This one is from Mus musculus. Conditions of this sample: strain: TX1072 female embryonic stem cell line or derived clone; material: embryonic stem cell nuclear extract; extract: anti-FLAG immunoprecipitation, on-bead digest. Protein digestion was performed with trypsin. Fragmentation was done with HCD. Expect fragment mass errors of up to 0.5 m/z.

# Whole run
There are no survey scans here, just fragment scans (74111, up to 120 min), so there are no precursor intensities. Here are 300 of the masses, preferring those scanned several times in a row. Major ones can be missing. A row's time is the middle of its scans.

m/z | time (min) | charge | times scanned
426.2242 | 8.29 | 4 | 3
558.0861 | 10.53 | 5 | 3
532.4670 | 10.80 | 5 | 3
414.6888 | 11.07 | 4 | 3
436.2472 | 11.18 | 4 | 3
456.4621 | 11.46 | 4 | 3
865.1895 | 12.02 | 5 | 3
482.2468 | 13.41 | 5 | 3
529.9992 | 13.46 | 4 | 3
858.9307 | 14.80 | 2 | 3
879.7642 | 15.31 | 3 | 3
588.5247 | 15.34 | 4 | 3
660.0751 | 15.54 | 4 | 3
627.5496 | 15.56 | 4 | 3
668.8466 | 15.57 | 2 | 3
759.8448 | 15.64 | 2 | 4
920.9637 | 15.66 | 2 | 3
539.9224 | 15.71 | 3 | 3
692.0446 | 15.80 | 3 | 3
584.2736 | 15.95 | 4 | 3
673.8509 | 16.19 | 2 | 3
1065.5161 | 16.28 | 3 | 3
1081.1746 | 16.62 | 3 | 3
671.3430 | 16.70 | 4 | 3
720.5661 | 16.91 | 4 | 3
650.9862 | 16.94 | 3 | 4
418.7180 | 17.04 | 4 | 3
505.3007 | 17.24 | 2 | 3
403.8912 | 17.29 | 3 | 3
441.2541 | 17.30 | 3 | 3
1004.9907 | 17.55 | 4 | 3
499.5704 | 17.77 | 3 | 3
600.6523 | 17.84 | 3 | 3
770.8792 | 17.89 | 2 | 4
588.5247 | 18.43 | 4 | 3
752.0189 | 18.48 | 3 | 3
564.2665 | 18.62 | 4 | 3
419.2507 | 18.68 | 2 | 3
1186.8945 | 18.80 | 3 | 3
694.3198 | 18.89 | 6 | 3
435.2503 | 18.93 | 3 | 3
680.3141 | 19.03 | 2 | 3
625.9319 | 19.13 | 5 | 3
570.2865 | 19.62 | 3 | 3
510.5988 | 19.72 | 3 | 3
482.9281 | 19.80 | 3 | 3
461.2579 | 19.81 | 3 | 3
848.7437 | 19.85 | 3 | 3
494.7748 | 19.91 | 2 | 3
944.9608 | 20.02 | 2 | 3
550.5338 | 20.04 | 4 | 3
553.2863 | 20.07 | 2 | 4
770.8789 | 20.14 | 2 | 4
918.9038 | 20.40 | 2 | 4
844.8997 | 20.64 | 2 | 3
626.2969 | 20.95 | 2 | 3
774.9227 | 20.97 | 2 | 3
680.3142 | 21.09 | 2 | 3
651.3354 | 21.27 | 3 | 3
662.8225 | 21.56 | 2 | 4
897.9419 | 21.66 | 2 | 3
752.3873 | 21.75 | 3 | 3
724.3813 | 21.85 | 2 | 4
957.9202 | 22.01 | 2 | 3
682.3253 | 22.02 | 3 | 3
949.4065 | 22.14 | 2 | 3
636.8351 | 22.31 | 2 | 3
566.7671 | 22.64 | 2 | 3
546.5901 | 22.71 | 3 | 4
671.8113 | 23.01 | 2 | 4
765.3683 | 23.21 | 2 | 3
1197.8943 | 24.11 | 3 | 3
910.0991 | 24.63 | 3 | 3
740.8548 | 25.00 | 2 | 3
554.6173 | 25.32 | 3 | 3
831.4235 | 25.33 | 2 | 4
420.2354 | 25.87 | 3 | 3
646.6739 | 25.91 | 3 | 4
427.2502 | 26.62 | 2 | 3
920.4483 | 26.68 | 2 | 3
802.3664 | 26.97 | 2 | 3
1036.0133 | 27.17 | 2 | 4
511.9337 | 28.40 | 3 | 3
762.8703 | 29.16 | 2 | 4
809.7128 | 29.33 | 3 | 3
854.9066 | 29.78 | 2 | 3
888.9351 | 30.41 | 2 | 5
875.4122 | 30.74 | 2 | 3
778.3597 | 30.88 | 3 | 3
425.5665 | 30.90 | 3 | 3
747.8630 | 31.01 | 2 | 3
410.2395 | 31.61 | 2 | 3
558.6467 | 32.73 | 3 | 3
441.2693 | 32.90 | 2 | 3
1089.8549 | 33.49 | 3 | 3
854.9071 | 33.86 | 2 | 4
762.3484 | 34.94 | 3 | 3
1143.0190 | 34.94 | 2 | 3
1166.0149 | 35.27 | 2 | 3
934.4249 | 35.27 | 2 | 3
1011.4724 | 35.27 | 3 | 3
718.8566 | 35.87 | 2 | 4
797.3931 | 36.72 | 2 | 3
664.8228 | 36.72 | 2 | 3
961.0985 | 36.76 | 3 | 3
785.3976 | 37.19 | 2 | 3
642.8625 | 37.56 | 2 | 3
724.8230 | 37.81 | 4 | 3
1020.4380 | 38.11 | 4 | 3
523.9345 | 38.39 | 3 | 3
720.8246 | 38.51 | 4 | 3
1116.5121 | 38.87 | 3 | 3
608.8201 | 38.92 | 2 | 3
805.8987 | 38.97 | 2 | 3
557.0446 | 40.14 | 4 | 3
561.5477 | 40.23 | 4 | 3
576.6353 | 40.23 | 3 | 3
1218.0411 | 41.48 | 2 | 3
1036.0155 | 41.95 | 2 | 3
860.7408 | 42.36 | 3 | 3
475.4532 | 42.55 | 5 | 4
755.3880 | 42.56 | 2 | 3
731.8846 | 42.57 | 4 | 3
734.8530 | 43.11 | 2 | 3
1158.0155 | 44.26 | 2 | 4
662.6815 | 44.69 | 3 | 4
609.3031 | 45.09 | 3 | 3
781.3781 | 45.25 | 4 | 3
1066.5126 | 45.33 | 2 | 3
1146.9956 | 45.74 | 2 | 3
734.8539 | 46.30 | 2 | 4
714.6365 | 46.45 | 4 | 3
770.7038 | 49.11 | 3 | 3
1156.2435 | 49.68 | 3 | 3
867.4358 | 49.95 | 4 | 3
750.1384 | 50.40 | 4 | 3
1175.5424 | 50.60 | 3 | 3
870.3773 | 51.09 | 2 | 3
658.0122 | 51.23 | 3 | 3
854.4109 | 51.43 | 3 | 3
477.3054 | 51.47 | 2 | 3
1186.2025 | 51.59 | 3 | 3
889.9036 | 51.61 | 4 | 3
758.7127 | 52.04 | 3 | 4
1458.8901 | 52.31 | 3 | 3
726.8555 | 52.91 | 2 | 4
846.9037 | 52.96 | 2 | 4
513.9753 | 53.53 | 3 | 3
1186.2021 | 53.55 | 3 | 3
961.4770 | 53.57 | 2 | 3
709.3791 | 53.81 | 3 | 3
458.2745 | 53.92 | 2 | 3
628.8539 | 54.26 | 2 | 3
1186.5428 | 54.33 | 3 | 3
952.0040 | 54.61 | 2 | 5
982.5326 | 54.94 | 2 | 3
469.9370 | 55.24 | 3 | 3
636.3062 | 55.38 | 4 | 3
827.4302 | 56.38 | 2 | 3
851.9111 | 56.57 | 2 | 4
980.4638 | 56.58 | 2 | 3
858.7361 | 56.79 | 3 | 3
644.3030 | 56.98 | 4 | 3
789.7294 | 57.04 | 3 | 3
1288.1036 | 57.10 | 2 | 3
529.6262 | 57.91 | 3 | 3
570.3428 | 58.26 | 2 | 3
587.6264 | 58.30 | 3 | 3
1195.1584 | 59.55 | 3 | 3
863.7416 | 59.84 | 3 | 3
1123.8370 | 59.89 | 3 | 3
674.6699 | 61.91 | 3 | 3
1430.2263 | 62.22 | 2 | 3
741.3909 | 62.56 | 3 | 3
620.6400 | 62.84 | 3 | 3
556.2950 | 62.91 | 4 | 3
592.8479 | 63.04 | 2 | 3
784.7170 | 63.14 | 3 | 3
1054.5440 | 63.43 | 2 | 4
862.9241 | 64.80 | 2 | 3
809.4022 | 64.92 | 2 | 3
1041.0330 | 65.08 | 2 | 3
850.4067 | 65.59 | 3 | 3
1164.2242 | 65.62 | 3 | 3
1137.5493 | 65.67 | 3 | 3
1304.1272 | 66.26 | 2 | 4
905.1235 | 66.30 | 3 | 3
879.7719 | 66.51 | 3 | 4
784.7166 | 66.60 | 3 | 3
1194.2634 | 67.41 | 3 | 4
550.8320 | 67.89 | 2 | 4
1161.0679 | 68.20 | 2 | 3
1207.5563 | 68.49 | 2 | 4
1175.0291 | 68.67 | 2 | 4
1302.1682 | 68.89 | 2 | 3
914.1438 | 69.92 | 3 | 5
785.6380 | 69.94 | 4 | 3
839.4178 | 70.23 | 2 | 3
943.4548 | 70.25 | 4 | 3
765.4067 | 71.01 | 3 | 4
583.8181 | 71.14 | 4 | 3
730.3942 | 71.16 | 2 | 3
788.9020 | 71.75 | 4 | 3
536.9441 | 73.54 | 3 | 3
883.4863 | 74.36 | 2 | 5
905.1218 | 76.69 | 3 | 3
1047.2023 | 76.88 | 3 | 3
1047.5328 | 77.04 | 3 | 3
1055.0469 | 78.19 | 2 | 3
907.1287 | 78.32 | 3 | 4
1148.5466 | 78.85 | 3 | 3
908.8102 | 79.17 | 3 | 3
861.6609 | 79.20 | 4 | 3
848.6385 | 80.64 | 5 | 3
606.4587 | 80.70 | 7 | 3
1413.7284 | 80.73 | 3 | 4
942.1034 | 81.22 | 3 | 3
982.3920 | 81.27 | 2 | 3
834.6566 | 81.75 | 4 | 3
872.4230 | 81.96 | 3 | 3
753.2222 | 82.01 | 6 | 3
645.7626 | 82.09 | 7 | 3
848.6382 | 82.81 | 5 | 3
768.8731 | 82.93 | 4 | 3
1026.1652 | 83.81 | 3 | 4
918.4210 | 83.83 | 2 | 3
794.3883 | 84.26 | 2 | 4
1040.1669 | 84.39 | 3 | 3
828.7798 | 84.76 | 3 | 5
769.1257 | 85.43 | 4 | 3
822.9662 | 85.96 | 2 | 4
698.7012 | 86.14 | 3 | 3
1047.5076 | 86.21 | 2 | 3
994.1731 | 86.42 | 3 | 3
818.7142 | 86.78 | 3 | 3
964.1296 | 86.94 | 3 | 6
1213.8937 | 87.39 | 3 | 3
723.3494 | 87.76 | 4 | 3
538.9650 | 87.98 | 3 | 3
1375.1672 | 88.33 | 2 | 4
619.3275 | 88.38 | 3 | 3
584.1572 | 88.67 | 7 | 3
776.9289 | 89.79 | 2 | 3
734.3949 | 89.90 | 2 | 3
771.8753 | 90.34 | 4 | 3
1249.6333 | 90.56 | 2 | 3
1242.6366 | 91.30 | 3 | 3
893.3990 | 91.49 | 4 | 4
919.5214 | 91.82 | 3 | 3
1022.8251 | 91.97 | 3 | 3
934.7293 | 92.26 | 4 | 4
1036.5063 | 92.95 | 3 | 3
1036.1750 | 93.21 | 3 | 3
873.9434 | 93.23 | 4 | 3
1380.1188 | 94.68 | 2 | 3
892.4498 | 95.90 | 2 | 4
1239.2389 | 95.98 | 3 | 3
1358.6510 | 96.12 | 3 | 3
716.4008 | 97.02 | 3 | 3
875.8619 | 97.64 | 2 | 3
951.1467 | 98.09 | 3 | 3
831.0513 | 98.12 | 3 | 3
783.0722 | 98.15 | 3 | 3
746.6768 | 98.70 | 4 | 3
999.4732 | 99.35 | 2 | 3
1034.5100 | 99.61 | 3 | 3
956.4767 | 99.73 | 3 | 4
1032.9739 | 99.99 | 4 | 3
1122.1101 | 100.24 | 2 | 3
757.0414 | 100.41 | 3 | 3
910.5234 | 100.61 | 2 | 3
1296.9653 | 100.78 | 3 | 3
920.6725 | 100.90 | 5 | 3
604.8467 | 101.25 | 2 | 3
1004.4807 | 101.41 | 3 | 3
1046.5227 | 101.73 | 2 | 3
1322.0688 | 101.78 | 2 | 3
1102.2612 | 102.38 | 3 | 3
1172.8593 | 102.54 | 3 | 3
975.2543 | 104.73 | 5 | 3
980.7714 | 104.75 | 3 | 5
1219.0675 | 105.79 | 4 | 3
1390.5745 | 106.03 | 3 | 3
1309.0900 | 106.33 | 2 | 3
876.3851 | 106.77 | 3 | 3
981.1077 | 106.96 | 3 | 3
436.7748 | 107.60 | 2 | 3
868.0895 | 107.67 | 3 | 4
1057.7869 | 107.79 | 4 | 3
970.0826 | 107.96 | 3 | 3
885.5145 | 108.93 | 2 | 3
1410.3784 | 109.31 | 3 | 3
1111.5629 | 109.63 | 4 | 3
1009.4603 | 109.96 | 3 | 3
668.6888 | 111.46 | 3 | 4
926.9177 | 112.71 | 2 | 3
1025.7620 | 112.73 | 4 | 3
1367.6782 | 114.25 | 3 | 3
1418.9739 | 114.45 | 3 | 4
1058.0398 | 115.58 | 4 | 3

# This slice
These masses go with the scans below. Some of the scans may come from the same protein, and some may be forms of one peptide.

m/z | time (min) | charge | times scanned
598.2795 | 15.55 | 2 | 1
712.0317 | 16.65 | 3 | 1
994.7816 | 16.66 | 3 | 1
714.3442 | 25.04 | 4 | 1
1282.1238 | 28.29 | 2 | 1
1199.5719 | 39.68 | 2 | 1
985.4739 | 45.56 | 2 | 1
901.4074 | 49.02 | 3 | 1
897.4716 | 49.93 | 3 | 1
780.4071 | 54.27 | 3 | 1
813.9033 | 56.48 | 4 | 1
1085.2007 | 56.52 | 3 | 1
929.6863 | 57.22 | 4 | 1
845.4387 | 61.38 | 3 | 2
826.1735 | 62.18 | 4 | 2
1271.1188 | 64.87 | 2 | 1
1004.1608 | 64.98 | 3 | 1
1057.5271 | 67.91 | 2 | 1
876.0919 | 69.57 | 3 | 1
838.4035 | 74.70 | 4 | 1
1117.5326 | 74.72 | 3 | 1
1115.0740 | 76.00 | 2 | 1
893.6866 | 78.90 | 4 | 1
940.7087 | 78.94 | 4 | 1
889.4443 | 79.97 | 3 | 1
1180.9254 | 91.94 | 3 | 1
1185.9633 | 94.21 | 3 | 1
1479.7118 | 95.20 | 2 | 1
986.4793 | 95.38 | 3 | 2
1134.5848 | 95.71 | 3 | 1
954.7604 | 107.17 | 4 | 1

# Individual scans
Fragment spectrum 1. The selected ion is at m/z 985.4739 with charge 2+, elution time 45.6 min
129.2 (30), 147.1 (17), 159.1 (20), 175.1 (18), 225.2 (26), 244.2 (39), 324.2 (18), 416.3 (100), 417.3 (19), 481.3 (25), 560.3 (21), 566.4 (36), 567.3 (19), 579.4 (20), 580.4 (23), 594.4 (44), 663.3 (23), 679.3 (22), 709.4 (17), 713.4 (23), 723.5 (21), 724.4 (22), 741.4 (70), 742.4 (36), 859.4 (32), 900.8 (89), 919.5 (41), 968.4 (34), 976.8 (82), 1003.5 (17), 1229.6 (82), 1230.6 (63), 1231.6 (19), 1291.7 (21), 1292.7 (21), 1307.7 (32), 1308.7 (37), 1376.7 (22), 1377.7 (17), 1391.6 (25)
Peak assignments: y1 +K = 147.1; y4 +QWV = 560.3; y7 +PSD = 859.4; y9 +GS = 1003.5; y11 +PE = 1229.6; y12 +F = 1376.7; b2 +HS = 225.2; b4 +QQ = 481.3; b5 +L = 594.4; b6 +F = 741.4; y1-H2O = 129.2; b6-H2O = 723.5; b6-NH3 = 724.4; a6 = 713.4; precursor-H2O 2+ = 976.8; imm W = 159.1; b6 M+1 = 742.4; y11 M+1 = 1230.6; y12 M+1 = 1377.7
Peptide call: HSQQLFPEGSPSDQWVK
P(correct): 0.99
From: m7GpppN-mRNA hydrolase (Dcp2, Q9CYC6)

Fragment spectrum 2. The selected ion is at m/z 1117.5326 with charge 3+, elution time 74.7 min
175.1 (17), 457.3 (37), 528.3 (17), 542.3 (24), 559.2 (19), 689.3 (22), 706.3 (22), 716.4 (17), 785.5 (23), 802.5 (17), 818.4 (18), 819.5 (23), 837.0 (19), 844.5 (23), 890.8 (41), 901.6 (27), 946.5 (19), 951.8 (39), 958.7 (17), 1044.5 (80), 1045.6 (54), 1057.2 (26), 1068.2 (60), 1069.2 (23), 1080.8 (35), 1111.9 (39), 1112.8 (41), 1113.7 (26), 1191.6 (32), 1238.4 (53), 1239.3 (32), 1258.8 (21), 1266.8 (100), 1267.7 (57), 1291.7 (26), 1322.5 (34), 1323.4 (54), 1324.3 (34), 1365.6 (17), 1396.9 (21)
Peak assignments: y1 +R = 175.1; y6 = 706.3; y7 +L = 819.5; y9 +PQ = 1044.5; y10 +F = 1191.6; y11 +M = 1322.5; b4 = 542.3; b5 +F = 689.3; b6 +E = 818.4; b7 +Q = 946.5; b11 2+ = 716.4; b13 2+ +LQ = 837.0; b14 2+ +E = 901.6; b17 2+ +LNM = 1080.8; b20 2+ +FPQ = 1266.8; b21 2+ +L = 1323.4; precursor-H2O 3+ = 1111.9; y9 M+1 = 1045.6
Peptide call: RQQEFEQKEEVLQELNMFPQLDDEATR
P(correct): 0.99
From: Guanine nucleotide-binding protein-like 3-like protein (Gnl3l, Q6PGG6)

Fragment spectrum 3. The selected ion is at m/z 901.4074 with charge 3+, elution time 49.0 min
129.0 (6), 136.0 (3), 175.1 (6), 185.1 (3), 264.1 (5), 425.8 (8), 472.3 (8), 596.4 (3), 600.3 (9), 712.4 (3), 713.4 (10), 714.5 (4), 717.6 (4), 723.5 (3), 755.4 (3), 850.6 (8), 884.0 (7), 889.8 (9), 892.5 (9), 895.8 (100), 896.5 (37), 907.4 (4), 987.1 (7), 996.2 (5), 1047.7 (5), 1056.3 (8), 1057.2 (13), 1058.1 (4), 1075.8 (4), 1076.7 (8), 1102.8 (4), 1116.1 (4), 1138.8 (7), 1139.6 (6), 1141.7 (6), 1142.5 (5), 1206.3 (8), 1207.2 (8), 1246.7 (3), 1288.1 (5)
Peak assignments: y1 +R = 175.1; y4 +PIS = 472.3; y5 +K = 600.3; y6 +L = 713.4; y7 +H = 850.6; y7 2+ = 425.8; y15 2+ = 889.8; y18 2+ +E[-18.0106]CT = 1047.7; y20 2+ +MG = 1141.7; y21 2+ +E = 1206.3; y22 2+ +Y = 1288.1; b19 2+ = 1116.1; a2 = 264.1; precursor-H2O 3+ = 895.8; imm Y = 136.0; y6 M+1 = 714.5
Peptide call: QYEMGE[-18.0106]CTRGGFCNFM[+15.9949]HLKPISR
P(correct): 0.40
Competing matches: QYEMGECT[-18.0106]RGGFCNFM[+15.9949]HLKPISR, probability 0.35; QYE[-18.0106]MGECTRGGFCNFM[+15.9949]HLKPISR, probability 0.05; none of these, probability 0.20
From: Splicing factor U2AF 35 kDa subunit (U2af1, Q9D883), if the peptide is right

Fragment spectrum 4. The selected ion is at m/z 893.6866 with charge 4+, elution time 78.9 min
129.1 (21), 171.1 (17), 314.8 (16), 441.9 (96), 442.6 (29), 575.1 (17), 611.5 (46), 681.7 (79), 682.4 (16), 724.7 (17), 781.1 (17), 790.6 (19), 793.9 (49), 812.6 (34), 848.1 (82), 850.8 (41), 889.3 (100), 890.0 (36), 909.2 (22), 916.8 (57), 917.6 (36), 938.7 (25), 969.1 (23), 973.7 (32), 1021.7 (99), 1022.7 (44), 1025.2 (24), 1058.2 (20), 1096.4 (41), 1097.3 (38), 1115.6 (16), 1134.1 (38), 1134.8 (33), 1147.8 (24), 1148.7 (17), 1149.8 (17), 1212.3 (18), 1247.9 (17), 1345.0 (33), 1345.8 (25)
Peak assignments: y18 3+ = 682.4; y29 3+ = 1134.8; b2 +AV = 171.1; b16 2+ = 938.7; b24 2+ = 1345.0; y17 2+ or b17 2+ = 973.7; precursor-H2O 4+ = 889.3
Peptide call: AVIDLNNRWFNGQPIHAELSPVTDFREACCR
P(correct): 0.90
From: Splicing factor U2AF 35 kDa subunit (U2af1, Q9D883)

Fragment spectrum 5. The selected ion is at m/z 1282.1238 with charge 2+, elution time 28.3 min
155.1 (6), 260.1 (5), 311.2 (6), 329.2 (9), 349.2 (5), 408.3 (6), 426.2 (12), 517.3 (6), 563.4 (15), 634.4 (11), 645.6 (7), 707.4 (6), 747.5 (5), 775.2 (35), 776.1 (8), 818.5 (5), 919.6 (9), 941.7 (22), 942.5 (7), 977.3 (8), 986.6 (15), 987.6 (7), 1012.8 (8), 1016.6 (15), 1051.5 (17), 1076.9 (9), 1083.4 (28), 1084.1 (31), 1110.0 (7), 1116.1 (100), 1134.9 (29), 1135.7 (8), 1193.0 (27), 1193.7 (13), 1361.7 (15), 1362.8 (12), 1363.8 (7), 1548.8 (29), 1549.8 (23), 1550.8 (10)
Peak assignments: no ion series assigned
Peptide call: not identified

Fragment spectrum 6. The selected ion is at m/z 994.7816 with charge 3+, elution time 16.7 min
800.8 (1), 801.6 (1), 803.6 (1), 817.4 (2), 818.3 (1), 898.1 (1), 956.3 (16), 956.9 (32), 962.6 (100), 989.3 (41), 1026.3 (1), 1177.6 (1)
Peak assignments: precursor-H3PO4 3+ = 962.6
Peptide call: QYAENYTRPS[+79.9663]SRNSASATTPLSGNSSR
P(correct): 0.15
Competing matches: QYAENYTRPSS[+79.9663]RNSASATTPLSGNSSR, probability 0.15; QYAENYTRPSSRNS[+79.9663]ASATTPLSGNSSR, probability 0.10; none of these, probability 0.60
From: a variant or close relative of Leucine-rich repeat flightless-interacting protein 2 (Lrrfip2, Q91WK0), if the peptide is right

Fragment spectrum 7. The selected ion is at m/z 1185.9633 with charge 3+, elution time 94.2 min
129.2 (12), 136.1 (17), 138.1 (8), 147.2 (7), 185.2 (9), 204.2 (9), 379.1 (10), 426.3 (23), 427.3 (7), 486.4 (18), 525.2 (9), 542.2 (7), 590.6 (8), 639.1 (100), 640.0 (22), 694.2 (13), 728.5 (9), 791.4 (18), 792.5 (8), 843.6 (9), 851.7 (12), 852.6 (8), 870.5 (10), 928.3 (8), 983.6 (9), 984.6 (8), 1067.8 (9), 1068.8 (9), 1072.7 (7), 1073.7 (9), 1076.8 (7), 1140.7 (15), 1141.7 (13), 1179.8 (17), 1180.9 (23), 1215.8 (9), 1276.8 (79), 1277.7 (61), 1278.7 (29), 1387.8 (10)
Peak assignments: y1 +K = 147.2; y4 +PLE = 486.4; y7 +QQQ = 870.5; y8 +I = 983.6; y10 +PV = 1179.8; y10 2+ = 590.6; y11 +P = 1276.8; y11 2+ = 639.1; y15 2+ = 851.7; b3 +QSY = 379.1; b4 +Y = 542.2; b15 2+ = 928.3; b18 2+ +PSL = 1076.8; b19 2+ +Q = 1140.7; y1-H2O = 129.2; b4-NH3 = 525.2; b18-H2O 2+ = 1067.8; imm Y = 136.1; y11 M+1 = 1277.7
Peptide call: QSYYLQTQDPIKLFEPSLQPPVIQQQPLEK
P(correct): 0.90
From: Nonsense-mediated mRNA decay factor SMG7 (Smg7, Q5RJH6)

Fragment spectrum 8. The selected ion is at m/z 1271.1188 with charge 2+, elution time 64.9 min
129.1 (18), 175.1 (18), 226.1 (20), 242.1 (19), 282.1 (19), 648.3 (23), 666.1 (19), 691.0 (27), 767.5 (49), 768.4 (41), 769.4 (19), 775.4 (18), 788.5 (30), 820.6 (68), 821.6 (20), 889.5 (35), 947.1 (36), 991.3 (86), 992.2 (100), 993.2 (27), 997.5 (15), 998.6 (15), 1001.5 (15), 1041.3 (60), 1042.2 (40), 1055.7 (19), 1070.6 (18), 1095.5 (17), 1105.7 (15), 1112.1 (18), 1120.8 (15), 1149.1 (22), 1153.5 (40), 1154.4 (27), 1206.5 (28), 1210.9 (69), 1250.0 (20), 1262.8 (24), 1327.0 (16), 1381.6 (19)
Peak assignments: no ion series assigned
Peptide call: unidentified

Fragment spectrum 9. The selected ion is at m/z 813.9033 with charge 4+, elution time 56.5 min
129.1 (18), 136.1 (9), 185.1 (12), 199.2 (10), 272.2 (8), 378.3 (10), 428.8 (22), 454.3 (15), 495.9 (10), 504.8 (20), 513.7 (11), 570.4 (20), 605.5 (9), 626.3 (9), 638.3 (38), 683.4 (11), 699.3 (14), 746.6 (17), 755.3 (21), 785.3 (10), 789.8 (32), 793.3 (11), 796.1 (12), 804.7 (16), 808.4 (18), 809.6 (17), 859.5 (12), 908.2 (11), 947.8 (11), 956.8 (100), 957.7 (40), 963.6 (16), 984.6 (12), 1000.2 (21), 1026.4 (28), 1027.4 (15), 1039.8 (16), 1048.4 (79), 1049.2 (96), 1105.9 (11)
Peak assignments: y13 2+ = 746.6; y15 2+ +LL = 859.5; y16 2+ +P = 908.2; y17 2+ +P = 956.8; y17 3+ = 638.3; y18 2+ +S = 1000.2; y19 2+ +P = 1048.4; b4 2+ = 185.1; b6 +EQ = 626.3; b7 +E = 755.3; b7 2+ = 378.3; b8 2+ +T = 428.8; y1-H2O = 129.1; b10-H2O = 1026.4
Peptide call: HSSGEQETSTLPSPPLLTTVEDVNQDNKTK
P(correct): 0.90
From: Granule associated Rac and RHOG effector 1 (Garre1, Q8C5X1)

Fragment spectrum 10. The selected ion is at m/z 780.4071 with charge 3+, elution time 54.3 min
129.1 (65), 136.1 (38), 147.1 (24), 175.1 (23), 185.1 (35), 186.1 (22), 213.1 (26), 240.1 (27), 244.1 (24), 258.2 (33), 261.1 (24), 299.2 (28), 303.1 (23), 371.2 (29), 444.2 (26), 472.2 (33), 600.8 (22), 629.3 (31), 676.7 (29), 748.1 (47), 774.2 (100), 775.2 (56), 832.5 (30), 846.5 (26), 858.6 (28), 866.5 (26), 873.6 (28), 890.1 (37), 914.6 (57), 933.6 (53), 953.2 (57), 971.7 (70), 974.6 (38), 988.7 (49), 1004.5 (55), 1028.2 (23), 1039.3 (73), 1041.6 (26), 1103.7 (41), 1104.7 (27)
Peak assignments: y1 +K = 147.1; y7 = 873.6; y8 +T = 974.6; y9 +E = 1103.7; y14 2+ = 846.5; b2 +QE = 258.2; b3 +L = 371.2; y1-H2O = 129.1; b2-H2O = 240.1; b5-H2O = 629.3; precursor-H2O 3+ = 774.2; imm Y = 136.1; y9 M+1 = 1104.7
Peptide call: QELLYKQQGFETLQQIDEK with an M+1 precursor
P(correct): 0.80
Competing matches: none of these, probability 0.20
From: Protein WWC2 (Wwc2, Q6NXJ0), if the peptide is right

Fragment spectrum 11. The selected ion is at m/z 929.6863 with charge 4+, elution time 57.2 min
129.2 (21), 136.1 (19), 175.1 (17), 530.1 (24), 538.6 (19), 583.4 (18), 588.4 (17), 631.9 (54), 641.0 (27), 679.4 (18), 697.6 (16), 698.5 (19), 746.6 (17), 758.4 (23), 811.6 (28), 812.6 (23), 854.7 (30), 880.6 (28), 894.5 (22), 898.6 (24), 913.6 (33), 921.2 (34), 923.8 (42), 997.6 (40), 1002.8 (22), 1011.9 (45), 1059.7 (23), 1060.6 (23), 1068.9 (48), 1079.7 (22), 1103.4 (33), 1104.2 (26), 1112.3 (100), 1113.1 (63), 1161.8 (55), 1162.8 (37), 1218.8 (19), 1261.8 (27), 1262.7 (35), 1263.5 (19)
Peak assignments: y1 +R = 175.1; y5 = 583.4; y6 +D = 698.5; y7 +L = 811.6; y9 +SV = 997.6; y19 2+ = 1068.9; y20 2+ +S = 1112.3; y21 2+ +V = 1161.8; y23 2+ +SL = 1261.8; b13 2+ = 697.6; b17 2+ = 898.6; y10-NH3 = 1079.7; y19-H2O 2+ = 1059.7; b12-H2O = 1262.7; b12 2+ or y17 3+ = 641.0; imm Y = 136.1
Peptide call: TTDRSEESTSVSLVSDTDYDTQNSVSVLDAHTVR with an M+1 precursor
P(correct): 0.85
Competing matches: none of these, probability 0.15
From: Breast cancer type 1 susceptibility protein homolog (Brca1, P48754)

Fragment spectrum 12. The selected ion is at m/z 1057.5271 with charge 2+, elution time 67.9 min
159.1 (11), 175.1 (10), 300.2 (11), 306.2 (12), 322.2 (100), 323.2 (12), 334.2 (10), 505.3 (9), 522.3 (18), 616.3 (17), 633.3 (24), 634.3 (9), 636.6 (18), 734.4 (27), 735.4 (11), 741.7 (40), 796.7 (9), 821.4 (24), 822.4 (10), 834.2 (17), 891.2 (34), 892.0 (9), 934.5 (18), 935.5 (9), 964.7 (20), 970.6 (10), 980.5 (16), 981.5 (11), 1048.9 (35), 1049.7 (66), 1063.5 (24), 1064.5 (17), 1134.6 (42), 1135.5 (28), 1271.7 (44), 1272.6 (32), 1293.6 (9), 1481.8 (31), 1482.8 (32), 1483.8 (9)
Peak assignments: y1 +R = 175.1; y2 +F = 322.2; y6 = 734.4; y7 +S = 821.4; y8 +L = 934.5; y9 +E = 1063.5; y10 +A = 1134.6; y11 +H = 1271.7; y11 2+ = 636.6; y13 +PI = 1481.8; y13 2+ = 741.7; y15 2+ +GQ = 834.2; y16 2+ +N = 891.2; y17 2+ +F = 964.7; b2 +WF = 334.2; b4 +NG = 505.3; b5 +Q = 633.3; b8 +PIH = 980.5; b11 +AEL = 1293.6; b17 2+ = 970.6; b5-NH3 = 616.3; a2 = 306.2; precursor-H2O 2+ = 1048.9; b5 M+1 = 634.3; y6 M+1 = 735.4; y7 M+1 = 822.4; y8 M+1 = 935.5; b8 M+1 = 981.5; y9 M+1 = 1064.5; y10 M+1 = 1135.5; y11 M+1 = 1272.6; y13 M+1 = 1482.8
Peptide call: WFNGQPIHAELSPVTDFR
P(correct): 0.99
From: Splicing factor U2AF 35 kDa subunit (U2af1, Q9D883)

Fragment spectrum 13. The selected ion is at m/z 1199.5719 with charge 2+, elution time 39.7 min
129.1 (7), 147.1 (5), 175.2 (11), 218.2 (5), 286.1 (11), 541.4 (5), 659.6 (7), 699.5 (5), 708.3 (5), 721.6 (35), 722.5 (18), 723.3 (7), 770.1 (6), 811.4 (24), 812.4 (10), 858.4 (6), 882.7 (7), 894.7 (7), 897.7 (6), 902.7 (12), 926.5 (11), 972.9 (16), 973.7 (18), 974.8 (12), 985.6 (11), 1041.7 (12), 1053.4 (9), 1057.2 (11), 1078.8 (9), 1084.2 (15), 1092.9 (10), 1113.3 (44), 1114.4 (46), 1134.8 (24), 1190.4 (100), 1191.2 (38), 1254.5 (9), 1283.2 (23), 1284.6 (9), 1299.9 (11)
Peak assignments: y1 +R = 175.2; y7 = 811.4; y8 +D = 926.5; y19 2+ = 972.9; y22 2+ +RPA = 1134.8; b2 +ER = 286.1; b7 = 721.6; b11-H2O 2+ = 541.4; precursor-H2O 2+ = 1190.4; b7 M+1 = 722.5; y7 M+1 = 812.4
Peptide call: ERPAPAVSSTCATAEDSSVLYSR with an M+1 precursor
P(correct): 0.90
From: Bifunctional glutamate/proline--tRNA ligase (Eprs1, Q8CGC7)

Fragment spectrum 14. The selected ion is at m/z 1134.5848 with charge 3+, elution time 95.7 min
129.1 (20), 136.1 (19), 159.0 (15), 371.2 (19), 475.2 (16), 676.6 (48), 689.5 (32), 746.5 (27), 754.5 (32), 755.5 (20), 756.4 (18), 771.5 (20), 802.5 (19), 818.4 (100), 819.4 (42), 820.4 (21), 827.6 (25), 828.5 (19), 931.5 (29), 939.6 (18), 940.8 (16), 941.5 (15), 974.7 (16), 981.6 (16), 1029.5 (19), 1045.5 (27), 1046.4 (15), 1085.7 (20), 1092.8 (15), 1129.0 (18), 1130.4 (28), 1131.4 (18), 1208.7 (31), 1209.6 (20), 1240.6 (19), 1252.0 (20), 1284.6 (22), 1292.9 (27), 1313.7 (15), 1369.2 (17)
Peak assignments: y7 = 818.4; y8 +L = 931.5; y9 +N = 1045.5; y10 +Y = 1208.7; y12 2+ +WI = 754.5; b9 = 939.6; b25 2+ = 1369.2; y1-H2O = 129.1; y3-H2O = 371.2; imm Y = 136.1; imm W = 159.0; y7 M+1 = 819.4; y9 M+1 = 1046.4; y10 M+1 = 1209.6
Peptide call: AVDQSVLLLKPESELSPSWIYNLPGM[+15.9949]QQNK with an M+1 precursor
P(correct): 0.30
Competing matches: AVDQSVLLLKPESELSPSWIYN[+0.9840]LPGM[+15.9949]QQNK, probability 0.20; AVDQ[+0.9840]SVLLLKPESELSPSWIYNLPGM[+15.9949]QQNK, probability 0.15; none of these, probability 0.35
From: Murinoglobulin-1 (Mug1, P28665), if the peptide is right

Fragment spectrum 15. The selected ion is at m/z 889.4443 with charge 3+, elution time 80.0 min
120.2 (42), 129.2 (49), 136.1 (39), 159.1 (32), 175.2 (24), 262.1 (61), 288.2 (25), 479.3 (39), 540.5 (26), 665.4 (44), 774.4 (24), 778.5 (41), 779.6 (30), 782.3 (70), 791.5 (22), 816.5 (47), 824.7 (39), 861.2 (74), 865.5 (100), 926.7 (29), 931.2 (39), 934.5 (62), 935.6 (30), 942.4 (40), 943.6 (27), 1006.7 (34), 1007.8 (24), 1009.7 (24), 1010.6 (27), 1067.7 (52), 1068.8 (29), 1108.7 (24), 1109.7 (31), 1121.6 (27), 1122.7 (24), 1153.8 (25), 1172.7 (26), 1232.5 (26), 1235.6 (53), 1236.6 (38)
Peak assignments: y5 = 479.3; y7 +SV = 665.4; y8 +L = 778.5; y10 +EV = 1006.7; y11 +D = 1121.6; y12 +N = 1235.6; y22 2+ = 1153.8; b2 +FN = 262.1; b7 = 816.5; b23 2+ = 1232.5; y1-H2O = 129.2; b9-NH3 = 1010.6; imm F = 120.2; y10 M+1 = 1007.8; y11 M+1 = 1122.7; y12 M+1 = 1236.6
Peptide call: FNVDLKVPNAM[+15.9949]SVNDEVLSVTACGK
P(correct): 0.90
From: Murinoglobulin-1 (Mug1, P28665)

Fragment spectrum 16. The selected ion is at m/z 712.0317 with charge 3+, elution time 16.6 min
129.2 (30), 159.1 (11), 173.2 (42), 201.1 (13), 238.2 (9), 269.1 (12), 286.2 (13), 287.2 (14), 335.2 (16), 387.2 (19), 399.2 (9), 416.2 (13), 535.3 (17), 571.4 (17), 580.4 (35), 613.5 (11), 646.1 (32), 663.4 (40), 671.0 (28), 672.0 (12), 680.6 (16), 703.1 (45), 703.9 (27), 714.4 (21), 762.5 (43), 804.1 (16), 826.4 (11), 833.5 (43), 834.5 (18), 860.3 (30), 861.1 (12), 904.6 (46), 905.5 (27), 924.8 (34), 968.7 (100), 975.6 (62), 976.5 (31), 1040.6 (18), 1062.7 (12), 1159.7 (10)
Peak assignments: y3 +STK = 335.2; y5 +TV = 535.3; y6 +Q = 663.4; y7 +V = 762.5; y8 +A = 833.5; y9 +A = 904.6; y10 +A = 975.6; y11 +S = 1062.7; y15 2+ = 714.4; y17 2+ +YK = 860.3; y18 2+ +E = 924.8; b2 +TG = 159.1; b3 +Q = 287.2; b4 +E = 416.2; y1-H2O = 129.2; b3-H2O = 269.1; b4-NH3 = 399.2; b11-H2O 2+ or y12-H2O 2+ = 571.4; b11 2+ or y12 2+ = 580.4; y12 or b11 = 1159.7; y8 M+1 = 834.5; y9 M+1 = 905.5; y10 M+1 = 976.5
Peptide call: TGQEYKPGNPSAAAVQTVSTK
P(correct): 0.99
From: Bifunctional glutamate/proline--tRNA ligase (Eprs1, Q8CGC7)

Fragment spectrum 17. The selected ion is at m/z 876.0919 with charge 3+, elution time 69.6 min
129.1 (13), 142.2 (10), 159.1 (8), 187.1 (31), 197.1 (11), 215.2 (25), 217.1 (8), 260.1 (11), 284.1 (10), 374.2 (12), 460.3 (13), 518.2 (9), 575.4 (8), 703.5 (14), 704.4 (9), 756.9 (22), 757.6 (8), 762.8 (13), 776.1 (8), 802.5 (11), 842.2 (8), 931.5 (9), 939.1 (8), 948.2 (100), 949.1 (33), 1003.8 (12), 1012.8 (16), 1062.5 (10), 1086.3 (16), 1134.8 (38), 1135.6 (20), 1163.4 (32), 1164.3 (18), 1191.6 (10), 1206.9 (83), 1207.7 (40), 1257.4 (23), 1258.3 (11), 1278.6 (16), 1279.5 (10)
Peak assignments: y2 +LK = 260.1; y4 +AE = 460.3; y5 +D = 575.4; y6 +Q = 703.5; y7 +V = 802.5; y8 +E = 931.5; y9 +M = 1062.5; y10 +E = 1191.6; y11 +S = 1278.6; y14 2+ +LYK = 842.2; y16 2+ +PD = 948.2; y17 2+ +E = 1012.8; y18 2+ +F = 1086.3; y19 2+ +P = 1134.8; y19 3+ = 756.9; y20 2+ +G = 1163.4; y21 2+ +S = 1206.9; y22 2+ +T = 1257.4; b2 +IT = 215.2; y1-H2O = 129.1; y16-H2O 2+ = 939.1; b2-H2O = 197.1; b3-H2O = 284.1; a2 = 187.1; y11 M+1 = 1279.5
Peptide call: ITSGPFEPDLYKSEMEVQDAELK
P(correct): 0.99
From: Proliferation-associated protein 2G4 (Pa2g4, P50580)

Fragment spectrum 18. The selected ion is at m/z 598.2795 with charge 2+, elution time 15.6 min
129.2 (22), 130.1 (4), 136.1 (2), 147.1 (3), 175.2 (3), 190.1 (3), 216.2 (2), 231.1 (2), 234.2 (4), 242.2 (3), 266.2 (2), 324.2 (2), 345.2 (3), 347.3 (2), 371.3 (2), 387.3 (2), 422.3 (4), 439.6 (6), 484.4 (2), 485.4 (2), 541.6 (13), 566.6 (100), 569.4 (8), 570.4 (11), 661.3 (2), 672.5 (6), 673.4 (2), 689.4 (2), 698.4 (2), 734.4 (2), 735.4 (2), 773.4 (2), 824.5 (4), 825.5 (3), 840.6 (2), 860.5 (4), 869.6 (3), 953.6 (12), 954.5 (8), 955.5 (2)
Peak assignments: no ion series assigned
Peptide call: no peptide assigned

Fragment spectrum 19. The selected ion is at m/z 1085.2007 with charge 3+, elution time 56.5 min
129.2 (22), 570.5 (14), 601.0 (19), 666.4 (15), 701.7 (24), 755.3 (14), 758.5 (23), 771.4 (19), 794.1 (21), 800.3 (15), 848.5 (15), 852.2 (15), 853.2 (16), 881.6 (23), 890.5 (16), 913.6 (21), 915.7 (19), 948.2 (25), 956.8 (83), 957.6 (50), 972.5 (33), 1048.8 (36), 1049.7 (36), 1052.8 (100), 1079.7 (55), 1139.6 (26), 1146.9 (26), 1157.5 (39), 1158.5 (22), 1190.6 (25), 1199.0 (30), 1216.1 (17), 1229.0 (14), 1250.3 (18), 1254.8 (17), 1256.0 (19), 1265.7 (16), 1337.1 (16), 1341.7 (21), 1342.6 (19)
Peak assignments: y10 = 1190.6; y17 2+ = 956.8; y19 2+ +PS = 1048.8; y22 2+ +STL = 1199.0; b7 = 755.3; b11 = 1157.5; b12 +P = 1254.8; b13 +S = 1341.7; b17 2+ = 881.6; y1-H2O = 129.2; y21-H2O 2+ = 1146.9; b11-H2O = 1139.6; b11 M+1 = 1158.5; b13 M+1 = 1342.6
Peptide call: HSSGEQETSTLPSPPLLTTVEDVNQDNKTK with an M+1 precursor
P(correct): 0.55
Competing matches: none of these, probability 0.45
From: Granule associated Rac and RHOG effector 1 (Garre1, Q8C5X1), if the peptide is right

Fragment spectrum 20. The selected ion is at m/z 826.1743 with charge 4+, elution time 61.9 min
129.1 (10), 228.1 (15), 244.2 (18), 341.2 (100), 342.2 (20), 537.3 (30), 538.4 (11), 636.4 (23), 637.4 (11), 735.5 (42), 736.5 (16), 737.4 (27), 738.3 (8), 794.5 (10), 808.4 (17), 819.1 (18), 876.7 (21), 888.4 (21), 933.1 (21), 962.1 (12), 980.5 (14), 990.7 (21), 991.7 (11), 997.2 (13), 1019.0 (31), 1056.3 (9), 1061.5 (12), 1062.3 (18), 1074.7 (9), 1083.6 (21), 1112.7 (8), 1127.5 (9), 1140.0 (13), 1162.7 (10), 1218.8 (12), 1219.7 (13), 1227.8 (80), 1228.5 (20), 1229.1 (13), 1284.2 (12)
Peak assignments: y2 +PK = 244.2; y3 +P = 341.2; y5 +PV = 537.3; y6 +V = 636.4; y7 +V = 735.5; b2 +IN = 228.1; b13 2+ = 737.4; b15 2+ +YD = 876.7; b16 2+ +L = 933.1; b19 2+ +DED = 1112.7; b21 2+ +DD = 1227.8; b22 2+ +I = 1284.2; y1-H2O = 129.1; y19-H2O 2+ = 1083.6; b14 2+ or b21 3+ = 819.1; b17 2+ or b9 = 990.7; y5 M+1 = 538.4; y6 M+1 = 637.4; y7 M+1 = 736.5
Peptide call: INVVNNHQAKQNLYDLDEDDDIVVPVPPK
P(correct): 0.90
From: Polymerase delta-interacting protein 3 (Poldip3, Q8BG81)

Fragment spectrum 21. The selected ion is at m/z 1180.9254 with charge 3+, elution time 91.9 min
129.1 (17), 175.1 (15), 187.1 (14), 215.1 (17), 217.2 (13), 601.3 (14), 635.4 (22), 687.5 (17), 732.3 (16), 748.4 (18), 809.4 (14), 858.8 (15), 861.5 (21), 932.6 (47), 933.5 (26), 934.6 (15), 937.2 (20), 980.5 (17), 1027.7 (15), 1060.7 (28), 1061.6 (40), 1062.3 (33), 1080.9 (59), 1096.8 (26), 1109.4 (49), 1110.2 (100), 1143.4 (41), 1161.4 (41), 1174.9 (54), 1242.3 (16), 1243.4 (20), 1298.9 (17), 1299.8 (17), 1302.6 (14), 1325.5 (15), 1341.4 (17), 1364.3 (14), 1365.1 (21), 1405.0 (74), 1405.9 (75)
Peak assignments: y1 +R = 175.1; y6 = 635.4; y7 +L = 748.4; y8 +L = 861.5; y9 +A = 932.6; y10 +K = 1060.7; y13 2+ +AEL = 687.5; y16 2+ +VQD = 858.8; y20 2+ = 1096.8; y22 2+ +YK = 1242.3; y23 2+ +L = 1298.9; y25 2+ +PD = 1405.0; y25 3+ = 937.2; y28 3+ +PFE = 1061.6; y30 3+ +SG = 1109.4; y31 3+ +T = 1143.4; b2 +IT = 215.1; b7 = 732.3; a2 = 187.1; precursor-H2O 3+ = 1174.9; y9 M+1 = 933.5
Peptide call: ITSGPFEPDLYKSEMEVQDAELKALLQSSASR with an M+1 precursor
P(correct): 0.85
Competing matches: ITSGPFEPDLYKSEMEVQ[+0.9840]DAELKALLQSSASR, probability 0.05
From: Proliferation-associated protein 2G4 (Pa2g4, P50580)

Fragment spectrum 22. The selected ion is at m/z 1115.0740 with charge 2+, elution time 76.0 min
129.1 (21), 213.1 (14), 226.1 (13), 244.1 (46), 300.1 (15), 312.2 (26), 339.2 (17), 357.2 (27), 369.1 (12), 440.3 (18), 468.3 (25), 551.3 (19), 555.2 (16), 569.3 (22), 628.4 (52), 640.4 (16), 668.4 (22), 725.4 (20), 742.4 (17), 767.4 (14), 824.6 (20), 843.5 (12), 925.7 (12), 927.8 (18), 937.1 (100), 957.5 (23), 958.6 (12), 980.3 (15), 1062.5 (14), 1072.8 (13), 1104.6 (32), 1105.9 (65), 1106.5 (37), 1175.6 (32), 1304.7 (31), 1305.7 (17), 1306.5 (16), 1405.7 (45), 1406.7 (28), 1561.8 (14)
Peak assignments: y2 +PK = 244.1; y6 = 628.4; y7 +N = 742.4; y8 +T = 843.5; y9 +N = 957.5; y10 +F = 1104.6; y11 +A = 1175.6; y12 +E = 1304.7; y13 +T = 1405.7; y15 +GV = 1561.8; y18 2+ +PDV = 937.1; b6 = 569.3; b7 +V = 668.4; b8 +G = 725.4; b9 +V = 824.6; b10 +T = 925.7; y2-H2O = 226.1; b4-H2O = 339.2; b6-H2O = 551.3; a7 = 640.4; a2 or y1-H2O = 129.1; b4 or y3 = 357.2; precursor-H2O 2+ = 1105.9; y9 M+1 = 958.6; y12 M+1 = 1305.7; y13 M+1 = 1406.7
Peptide call: VGLSPDVGVTEAFNTNPSSLPK
P(correct): 0.99
From: Ubiquitin carboxyl-terminal hydrolase 53 (Usp53, P15975)

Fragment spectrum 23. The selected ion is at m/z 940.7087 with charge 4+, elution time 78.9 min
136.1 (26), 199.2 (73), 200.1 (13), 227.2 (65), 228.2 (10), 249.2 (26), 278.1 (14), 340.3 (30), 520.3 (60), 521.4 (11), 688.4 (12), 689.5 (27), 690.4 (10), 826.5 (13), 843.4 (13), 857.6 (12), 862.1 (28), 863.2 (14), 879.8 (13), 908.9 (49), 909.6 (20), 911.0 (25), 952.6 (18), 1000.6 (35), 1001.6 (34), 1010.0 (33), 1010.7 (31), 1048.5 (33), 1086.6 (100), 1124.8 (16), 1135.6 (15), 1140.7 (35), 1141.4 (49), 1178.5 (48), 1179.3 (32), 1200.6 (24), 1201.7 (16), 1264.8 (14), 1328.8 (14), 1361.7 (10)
Peak assignments: no ion series assigned
Peptide call: no peptide assigned

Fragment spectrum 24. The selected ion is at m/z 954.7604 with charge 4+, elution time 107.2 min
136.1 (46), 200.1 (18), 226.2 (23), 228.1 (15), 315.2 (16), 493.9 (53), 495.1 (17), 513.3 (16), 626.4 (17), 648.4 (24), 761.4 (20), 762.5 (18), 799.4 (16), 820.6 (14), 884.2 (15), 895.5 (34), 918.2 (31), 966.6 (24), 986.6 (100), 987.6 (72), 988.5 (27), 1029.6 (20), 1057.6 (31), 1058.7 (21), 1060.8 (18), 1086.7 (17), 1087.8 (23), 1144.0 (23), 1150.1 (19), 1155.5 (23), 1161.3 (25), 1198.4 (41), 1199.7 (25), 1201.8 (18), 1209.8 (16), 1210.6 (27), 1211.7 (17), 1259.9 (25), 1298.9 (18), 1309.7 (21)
Peak assignments: y6 = 648.4; y7 +I = 761.4; y9 +PQ = 986.6; y9 2+ = 493.9; y10 +A = 1057.6; y23 2+ = 1259.9; y24 2+ +V = 1309.7; b5 = 513.3; b6 +L = 626.4; b10 = 1029.6; b11 +G = 1086.7; b12 +L = 1199.7; b23 2+ = 1198.4; b13 or b25 2+ = 1298.9; imm Y = 136.1; y9 M+1 = 987.6; y10 M+1 = 1058.7
Peptide call: TAVQLLFGQAGLVVVDTAQIENKEAYAPQISLEGSR
P(correct): 0.90
From: Granule associated Rac and RHOG effector 1 (Garre1, Q8C5X1)

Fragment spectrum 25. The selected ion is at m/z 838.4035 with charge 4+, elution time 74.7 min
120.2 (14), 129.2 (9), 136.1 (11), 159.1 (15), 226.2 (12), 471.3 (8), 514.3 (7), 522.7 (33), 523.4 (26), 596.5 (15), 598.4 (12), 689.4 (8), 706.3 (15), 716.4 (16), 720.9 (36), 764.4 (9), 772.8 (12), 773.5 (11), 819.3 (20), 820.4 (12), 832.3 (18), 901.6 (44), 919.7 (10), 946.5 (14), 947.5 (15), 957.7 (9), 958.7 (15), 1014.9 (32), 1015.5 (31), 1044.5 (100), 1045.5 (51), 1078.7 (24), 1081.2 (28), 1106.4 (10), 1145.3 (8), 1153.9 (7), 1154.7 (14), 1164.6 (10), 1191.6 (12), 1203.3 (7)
The same neutral mass as scan 2, at another charge and at about the same time. The peaks in common include scan 2's b5, b7, b11 2+, b14 2+, y6, y7, y9 and y10.
Peak assignments: y6 = 706.3; y7 +L = 819.3; y8 +Q = 947.5; y9 +P = 1044.5; y9 2+ = 522.7; y10 +F = 1191.6; y10 2+ = 596.5; y20 2+ = 1203.3; b5 = 689.4; b7 +EQ = 946.5; b11 2+ = 716.4; b12 2+ +L = 772.8; b14 2+ +QE = 901.6; b16 2+ +LN = 1014.9; b17 3+ +M = 720.9; b18 2+ +F = 1153.9; b18-H2O 2+ = 1145.3; a1 = 129.2; a4 = 514.3; imm F = 120.2; y7 M+1 = 820.4; y9 M+1 = 1045.5
Peptide call: RQQEFEQKEEVLQELNMFPQLDDEATR
P(correct): 0.99
From: Guanine nucleotide-binding protein-like 3-like protein (Gnl3l, Q6PGG6)

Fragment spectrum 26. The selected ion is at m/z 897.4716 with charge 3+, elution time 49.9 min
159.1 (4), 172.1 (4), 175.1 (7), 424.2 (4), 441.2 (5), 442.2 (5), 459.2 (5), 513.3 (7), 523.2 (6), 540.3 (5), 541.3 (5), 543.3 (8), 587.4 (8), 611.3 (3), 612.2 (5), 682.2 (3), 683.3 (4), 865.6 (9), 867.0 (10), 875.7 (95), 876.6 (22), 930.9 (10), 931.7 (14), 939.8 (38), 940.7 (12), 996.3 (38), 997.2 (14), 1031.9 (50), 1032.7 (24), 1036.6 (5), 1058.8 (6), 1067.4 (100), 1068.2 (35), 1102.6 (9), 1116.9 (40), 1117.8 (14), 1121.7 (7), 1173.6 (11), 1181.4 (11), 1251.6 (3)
Peak assignments: y1 +R = 175.1; y9 = 1102.6; y15 2+ = 875.7; y16 2+ +Q = 939.8; y17 2+ +L = 996.3; y18 2+ +A = 1031.9; y19 2+ +A = 1067.4; y20 2+ +V = 1116.9; y21 2+ +E = 1181.4; b2 +GT = 159.1; b5 +GNE = 459.2; b5-H2O = 441.2; b5-NH3 = 442.2; b6-H2O = 540.3; b6-NH3 = 541.3; b7-H2O = 611.3; b7-NH3 = 612.2; b8-NH3 = 683.3; y16-H2O 2+ or y16-NH3 2+ = 930.9
Peptide call: GTGNEVAALQPPLVQLHEGSPYTRR
P(correct): 0.90
From: Collagen alpha-1(XVIII) chain (Col18a1, P39061)

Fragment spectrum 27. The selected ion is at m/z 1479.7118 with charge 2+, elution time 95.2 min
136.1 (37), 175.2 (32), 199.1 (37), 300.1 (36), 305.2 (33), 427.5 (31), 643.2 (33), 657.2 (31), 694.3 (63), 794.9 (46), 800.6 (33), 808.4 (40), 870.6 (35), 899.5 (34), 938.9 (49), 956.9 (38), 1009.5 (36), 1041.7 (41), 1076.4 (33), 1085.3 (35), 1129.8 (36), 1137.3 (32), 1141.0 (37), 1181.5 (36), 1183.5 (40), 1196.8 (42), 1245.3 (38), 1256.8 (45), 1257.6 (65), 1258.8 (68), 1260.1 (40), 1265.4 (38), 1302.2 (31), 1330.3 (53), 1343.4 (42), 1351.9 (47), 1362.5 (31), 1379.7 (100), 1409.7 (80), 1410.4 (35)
Peak assignments: y3 +TGK = 305.2; y6 +MEE = 694.3; y9 +AMI = 1009.5; y11 +GD = 1181.5; y25 2+ = 1265.4; b3 +SLV = 300.1
Peptide call: SLVEASSSGVSVLSLCEKGDAMIMEETGK with an M+1 precursor
P(correct): 0.90
From: Proliferation-associated protein 2G4 (Pa2g4, P50580)

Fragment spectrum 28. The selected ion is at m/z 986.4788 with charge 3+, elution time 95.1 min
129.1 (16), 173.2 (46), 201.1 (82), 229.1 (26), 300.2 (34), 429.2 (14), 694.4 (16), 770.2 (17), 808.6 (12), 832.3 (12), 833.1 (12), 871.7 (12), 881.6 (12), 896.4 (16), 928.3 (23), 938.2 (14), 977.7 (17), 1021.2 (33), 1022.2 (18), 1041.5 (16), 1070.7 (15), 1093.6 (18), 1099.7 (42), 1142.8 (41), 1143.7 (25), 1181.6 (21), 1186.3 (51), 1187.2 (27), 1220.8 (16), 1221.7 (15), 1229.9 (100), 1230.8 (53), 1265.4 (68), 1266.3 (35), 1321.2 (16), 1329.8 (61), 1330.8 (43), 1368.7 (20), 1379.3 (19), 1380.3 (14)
Peak assignments: y6 = 694.4; y11 = 1181.6; y16 2+ = 871.7; y17 2+ +L = 928.3; y18 2+ +V = 977.7; y19 2+ +S = 1021.2; y20 2+ +V = 1070.7; y22 2+ +SG = 1142.8; y23 2+ +S = 1186.3; y24 2+ +S = 1229.9; y25 2+ +A = 1265.4; y26 2+ +E = 1329.8; y27 2+ +V = 1379.3; b2 +SL = 201.1; b3 +V = 300.2; b4 +E = 429.2; y1-H2O = 129.1; y24-H2O 2+ = 1220.8; b27-H2O 2+ = 1368.7; a2 = 173.2
Peptide call: SLVEASSSGVSVLSLCEKGDAMIMEETGK
P(correct): 0.99
From: Proliferation-associated protein 2G4 (Pa2g4, P50580)

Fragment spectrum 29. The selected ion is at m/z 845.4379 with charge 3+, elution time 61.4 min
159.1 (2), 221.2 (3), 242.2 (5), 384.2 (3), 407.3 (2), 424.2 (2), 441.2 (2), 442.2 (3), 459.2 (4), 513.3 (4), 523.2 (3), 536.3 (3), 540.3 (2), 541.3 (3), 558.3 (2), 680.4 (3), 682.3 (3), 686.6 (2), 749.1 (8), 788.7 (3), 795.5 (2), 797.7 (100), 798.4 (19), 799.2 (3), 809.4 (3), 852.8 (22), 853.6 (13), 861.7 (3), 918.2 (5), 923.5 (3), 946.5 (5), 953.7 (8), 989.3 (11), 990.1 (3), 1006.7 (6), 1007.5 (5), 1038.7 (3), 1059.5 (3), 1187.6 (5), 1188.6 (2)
Against scan 26, the neutral mass is about 156.10 Da lighter. Recurring here: scan 26's b2 and b5. Shifted by that mass, divided by the ion's charge: scan 26's y9 to 946.5 (y8 here), y15 2+ to 797.7 (y14 2+ here), y16 2+ to 861.7 (y15 2+ here), y17 2+ to 918.2 (y16 2+ here), y18 2+ to 953.7 (y17 2+ here).
Peak assignments: y4 = 536.3; y6 +GS = 680.4; y7 +E = 809.4; y8 +H = 946.5; y9 +L = 1059.5; y10 +Q = 1187.6; y13 2+ +PLV = 749.1; y14 2+ +P = 797.7; y15 2+ +Q = 861.7; y16 2+ +L = 918.2; y17 2+ +A = 953.7; y18 2+ +A = 989.3; b2 +GT = 159.1; b5 +GNE = 459.2; b6 +V = 558.3; b5-H2O = 441.2; b5-NH3 = 442.2; b6-H2O = 540.3; b6-NH3 = 541.3; b8-H2O = 682.3; b10-H2O = 923.5; y15-H2O 2+ or y15-NH3 2+ = 852.8
Peptide call: GTGNEVAALQPPLVQLHEGSPYTR
P(correct): 0.99
From: Collagen alpha-1(XVIII) chain (Col18a1, P39061)

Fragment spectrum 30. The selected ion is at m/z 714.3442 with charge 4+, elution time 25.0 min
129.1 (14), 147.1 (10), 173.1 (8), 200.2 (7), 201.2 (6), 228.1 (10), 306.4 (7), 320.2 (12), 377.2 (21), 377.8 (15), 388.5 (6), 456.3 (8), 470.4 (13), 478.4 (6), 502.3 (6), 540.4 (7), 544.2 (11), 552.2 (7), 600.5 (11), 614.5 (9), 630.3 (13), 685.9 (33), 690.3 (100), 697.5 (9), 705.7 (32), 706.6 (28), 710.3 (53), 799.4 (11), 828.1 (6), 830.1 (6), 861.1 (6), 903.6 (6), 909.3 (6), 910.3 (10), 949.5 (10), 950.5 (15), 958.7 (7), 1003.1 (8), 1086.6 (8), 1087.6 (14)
Peak assignments: no ion series assigned
Peptide call: unknown

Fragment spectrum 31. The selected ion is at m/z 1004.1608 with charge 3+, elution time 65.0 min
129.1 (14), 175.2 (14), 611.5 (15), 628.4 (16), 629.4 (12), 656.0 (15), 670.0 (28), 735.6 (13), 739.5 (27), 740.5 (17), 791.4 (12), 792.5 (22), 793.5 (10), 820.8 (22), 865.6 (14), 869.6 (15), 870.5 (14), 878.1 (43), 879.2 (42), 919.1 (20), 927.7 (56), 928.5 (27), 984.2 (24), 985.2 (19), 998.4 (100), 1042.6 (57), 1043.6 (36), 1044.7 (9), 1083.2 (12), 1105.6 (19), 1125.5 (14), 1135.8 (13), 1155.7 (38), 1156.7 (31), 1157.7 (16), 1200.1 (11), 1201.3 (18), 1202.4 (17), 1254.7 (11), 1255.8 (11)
Peak assignments: y1 +R = 175.2; y5 = 611.5; y6 +Q = 739.5; y9 +TSD = 1042.6; y10 +I = 1155.7; y11 +V = 1254.7; precursor-H2O 3+ = 998.4; y9 M+1 = 1043.6; y10 M+1 = 1156.7; y11 M+1 = 1255.8
Peptide call: CLDGQPMKCNLHMNGNVITSDQPILLR
P(correct): 0.90
From: Polymerase delta-interacting protein 3 (Poldip3, Q8BG81)

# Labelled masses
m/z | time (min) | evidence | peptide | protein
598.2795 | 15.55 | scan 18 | unknown | -
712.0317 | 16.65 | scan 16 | TGQEYKPGNPSAAAVQTVSTK | Eprs1
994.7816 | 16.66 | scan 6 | QYAENYTRPS[+79.9663]SRNSASATTPLSGNSSR (only a guess) | a variant or close relative of Lrrfip2, if the peptide is right
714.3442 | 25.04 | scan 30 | unknown | -
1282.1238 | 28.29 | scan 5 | unknown | -
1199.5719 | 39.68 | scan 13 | ERPAPAVSSTCATAEDSSVLYSR with an M+1 precursor | Eprs1
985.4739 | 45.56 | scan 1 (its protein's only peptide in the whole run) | HSQQLFPEGSPSDQWVK | Dcp2 (rests on one peptide)
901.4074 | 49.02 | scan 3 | QYEMGE[-18.0106]CTRGGFCNFM[+15.9949]HLKPISR (only a guess) | U2af1, if the peptide is right
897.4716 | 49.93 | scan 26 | GTGNEVAALQPPLVQLHEGSPYTRR | Col18a1
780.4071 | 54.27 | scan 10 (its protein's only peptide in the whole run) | QELLYKQQGFETLQQIDEK with an M+1 precursor (uncertain) | Wwc2, if the peptide is right (rests on one peptide)
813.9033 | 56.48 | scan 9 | HSSGEQETSTLPSPPLLTTVEDVNQDNKTK | Garre1
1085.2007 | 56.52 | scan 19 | HSSGEQETSTLPSPPLLTTVEDVNQDNKTK with an M+1 precursor (uncertain) | Garre1, if the peptide is right
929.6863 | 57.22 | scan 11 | TTDRSEESTSVSLVSDTDYDTQNSVSVLDAHTVR with an M+1 precursor | Brca1
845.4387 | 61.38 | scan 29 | GTGNEVAALQPPLVQLHEGSPYTR | Col18a1
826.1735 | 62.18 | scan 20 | INVVNNHQAKQNLYDLDEDDDIVVPVPPK | Poldip3
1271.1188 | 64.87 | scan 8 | unknown | -
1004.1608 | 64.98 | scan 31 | CLDGQPMKCNLHMNGNVITSDQPILLR | Poldip3
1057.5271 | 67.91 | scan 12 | WFNGQPIHAELSPVTDFR | U2af1
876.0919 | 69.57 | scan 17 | ITSGPFEPDLYKSEMEVQDAELK | Pa2g4
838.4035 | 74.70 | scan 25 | RQQEFEQKEEVLQELNMFPQLDDEATR | Gnl3l
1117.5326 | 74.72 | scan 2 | RQQEFEQKEEVLQELNMFPQLDDEATR | Gnl3l
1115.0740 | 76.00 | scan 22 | VGLSPDVGVTEAFNTNPSSLPK | Usp53
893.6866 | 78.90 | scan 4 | AVIDLNNRWFNGQPIHAELSPVTDFREACCR | U2af1
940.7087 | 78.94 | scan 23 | unknown | -
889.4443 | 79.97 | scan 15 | FNVDLKVPNAM[+15.9949]SVNDEVLSVTACGK | Mug1
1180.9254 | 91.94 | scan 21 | ITSGPFEPDLYKSEMEVQDAELKALLQSSASR with an M+1 precursor | Pa2g4
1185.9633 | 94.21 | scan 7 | QSYYLQTQDPIKLFEPSLQPPVIQQQPLEK | Smg7
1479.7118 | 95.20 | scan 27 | SLVEASSSGVSVLSLCEKGDAMIMEETGK with an M+1 precursor | Pa2g4
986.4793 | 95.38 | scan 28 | SLVEASSSGVSVLSLCEKGDAMIMEETGK | Pa2g4
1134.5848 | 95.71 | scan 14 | AVDQSVLLLKPESELSPSWIYNLPGM[+15.9949]QQNK with an M+1 precursor (only a guess) | Mug1, if the peptide is right
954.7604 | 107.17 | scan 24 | TAVQLLFGQAGLVVVDTAQIENKEAYAPQISLEGSR | Garre1

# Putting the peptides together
- Scans 4 and 12: 2 peptides of Splicing factor U2AF 35 kDa subunit (U2af1, Q9D883). These scans cover residues 126-156 of its 239 residues. Scan 3 may belong here too.
- Scans 9 and 24: 2 peptides of Granule associated Rac and RHOG effector 1 (Garre1, Q8C5X1). These scans cover residues 406-441 and 933-962 of its 1059 residues. Scan 19 may belong here too.
- Scans 13 and 16: 2 peptides of Bifunctional glutamate/proline--tRNA ligase (Eprs1, Q8CGC7). These scans cover residues 734-756 and 795-815 of its 1512 residues.
- Scans 17, 21, 27 and 28: 3 peptides of Proliferation-associated protein 2G4 (Pa2g4, P50580). These scans cover residues 34-62 and 333-364 of its 394 residues.
- Scans 20 and 31: 2 peptides of Polymerase delta-interacting protein 3 (Poldip3, Q8BG81). These scans cover residues 169-197 and 338-364 of its 420 residues.
- Scans 26 and 29: 2 peptides of Collagen alpha-1(XVIII) chain (Col18a1, P39061). These scans cover residues 1515-1539 of its 1774 residues.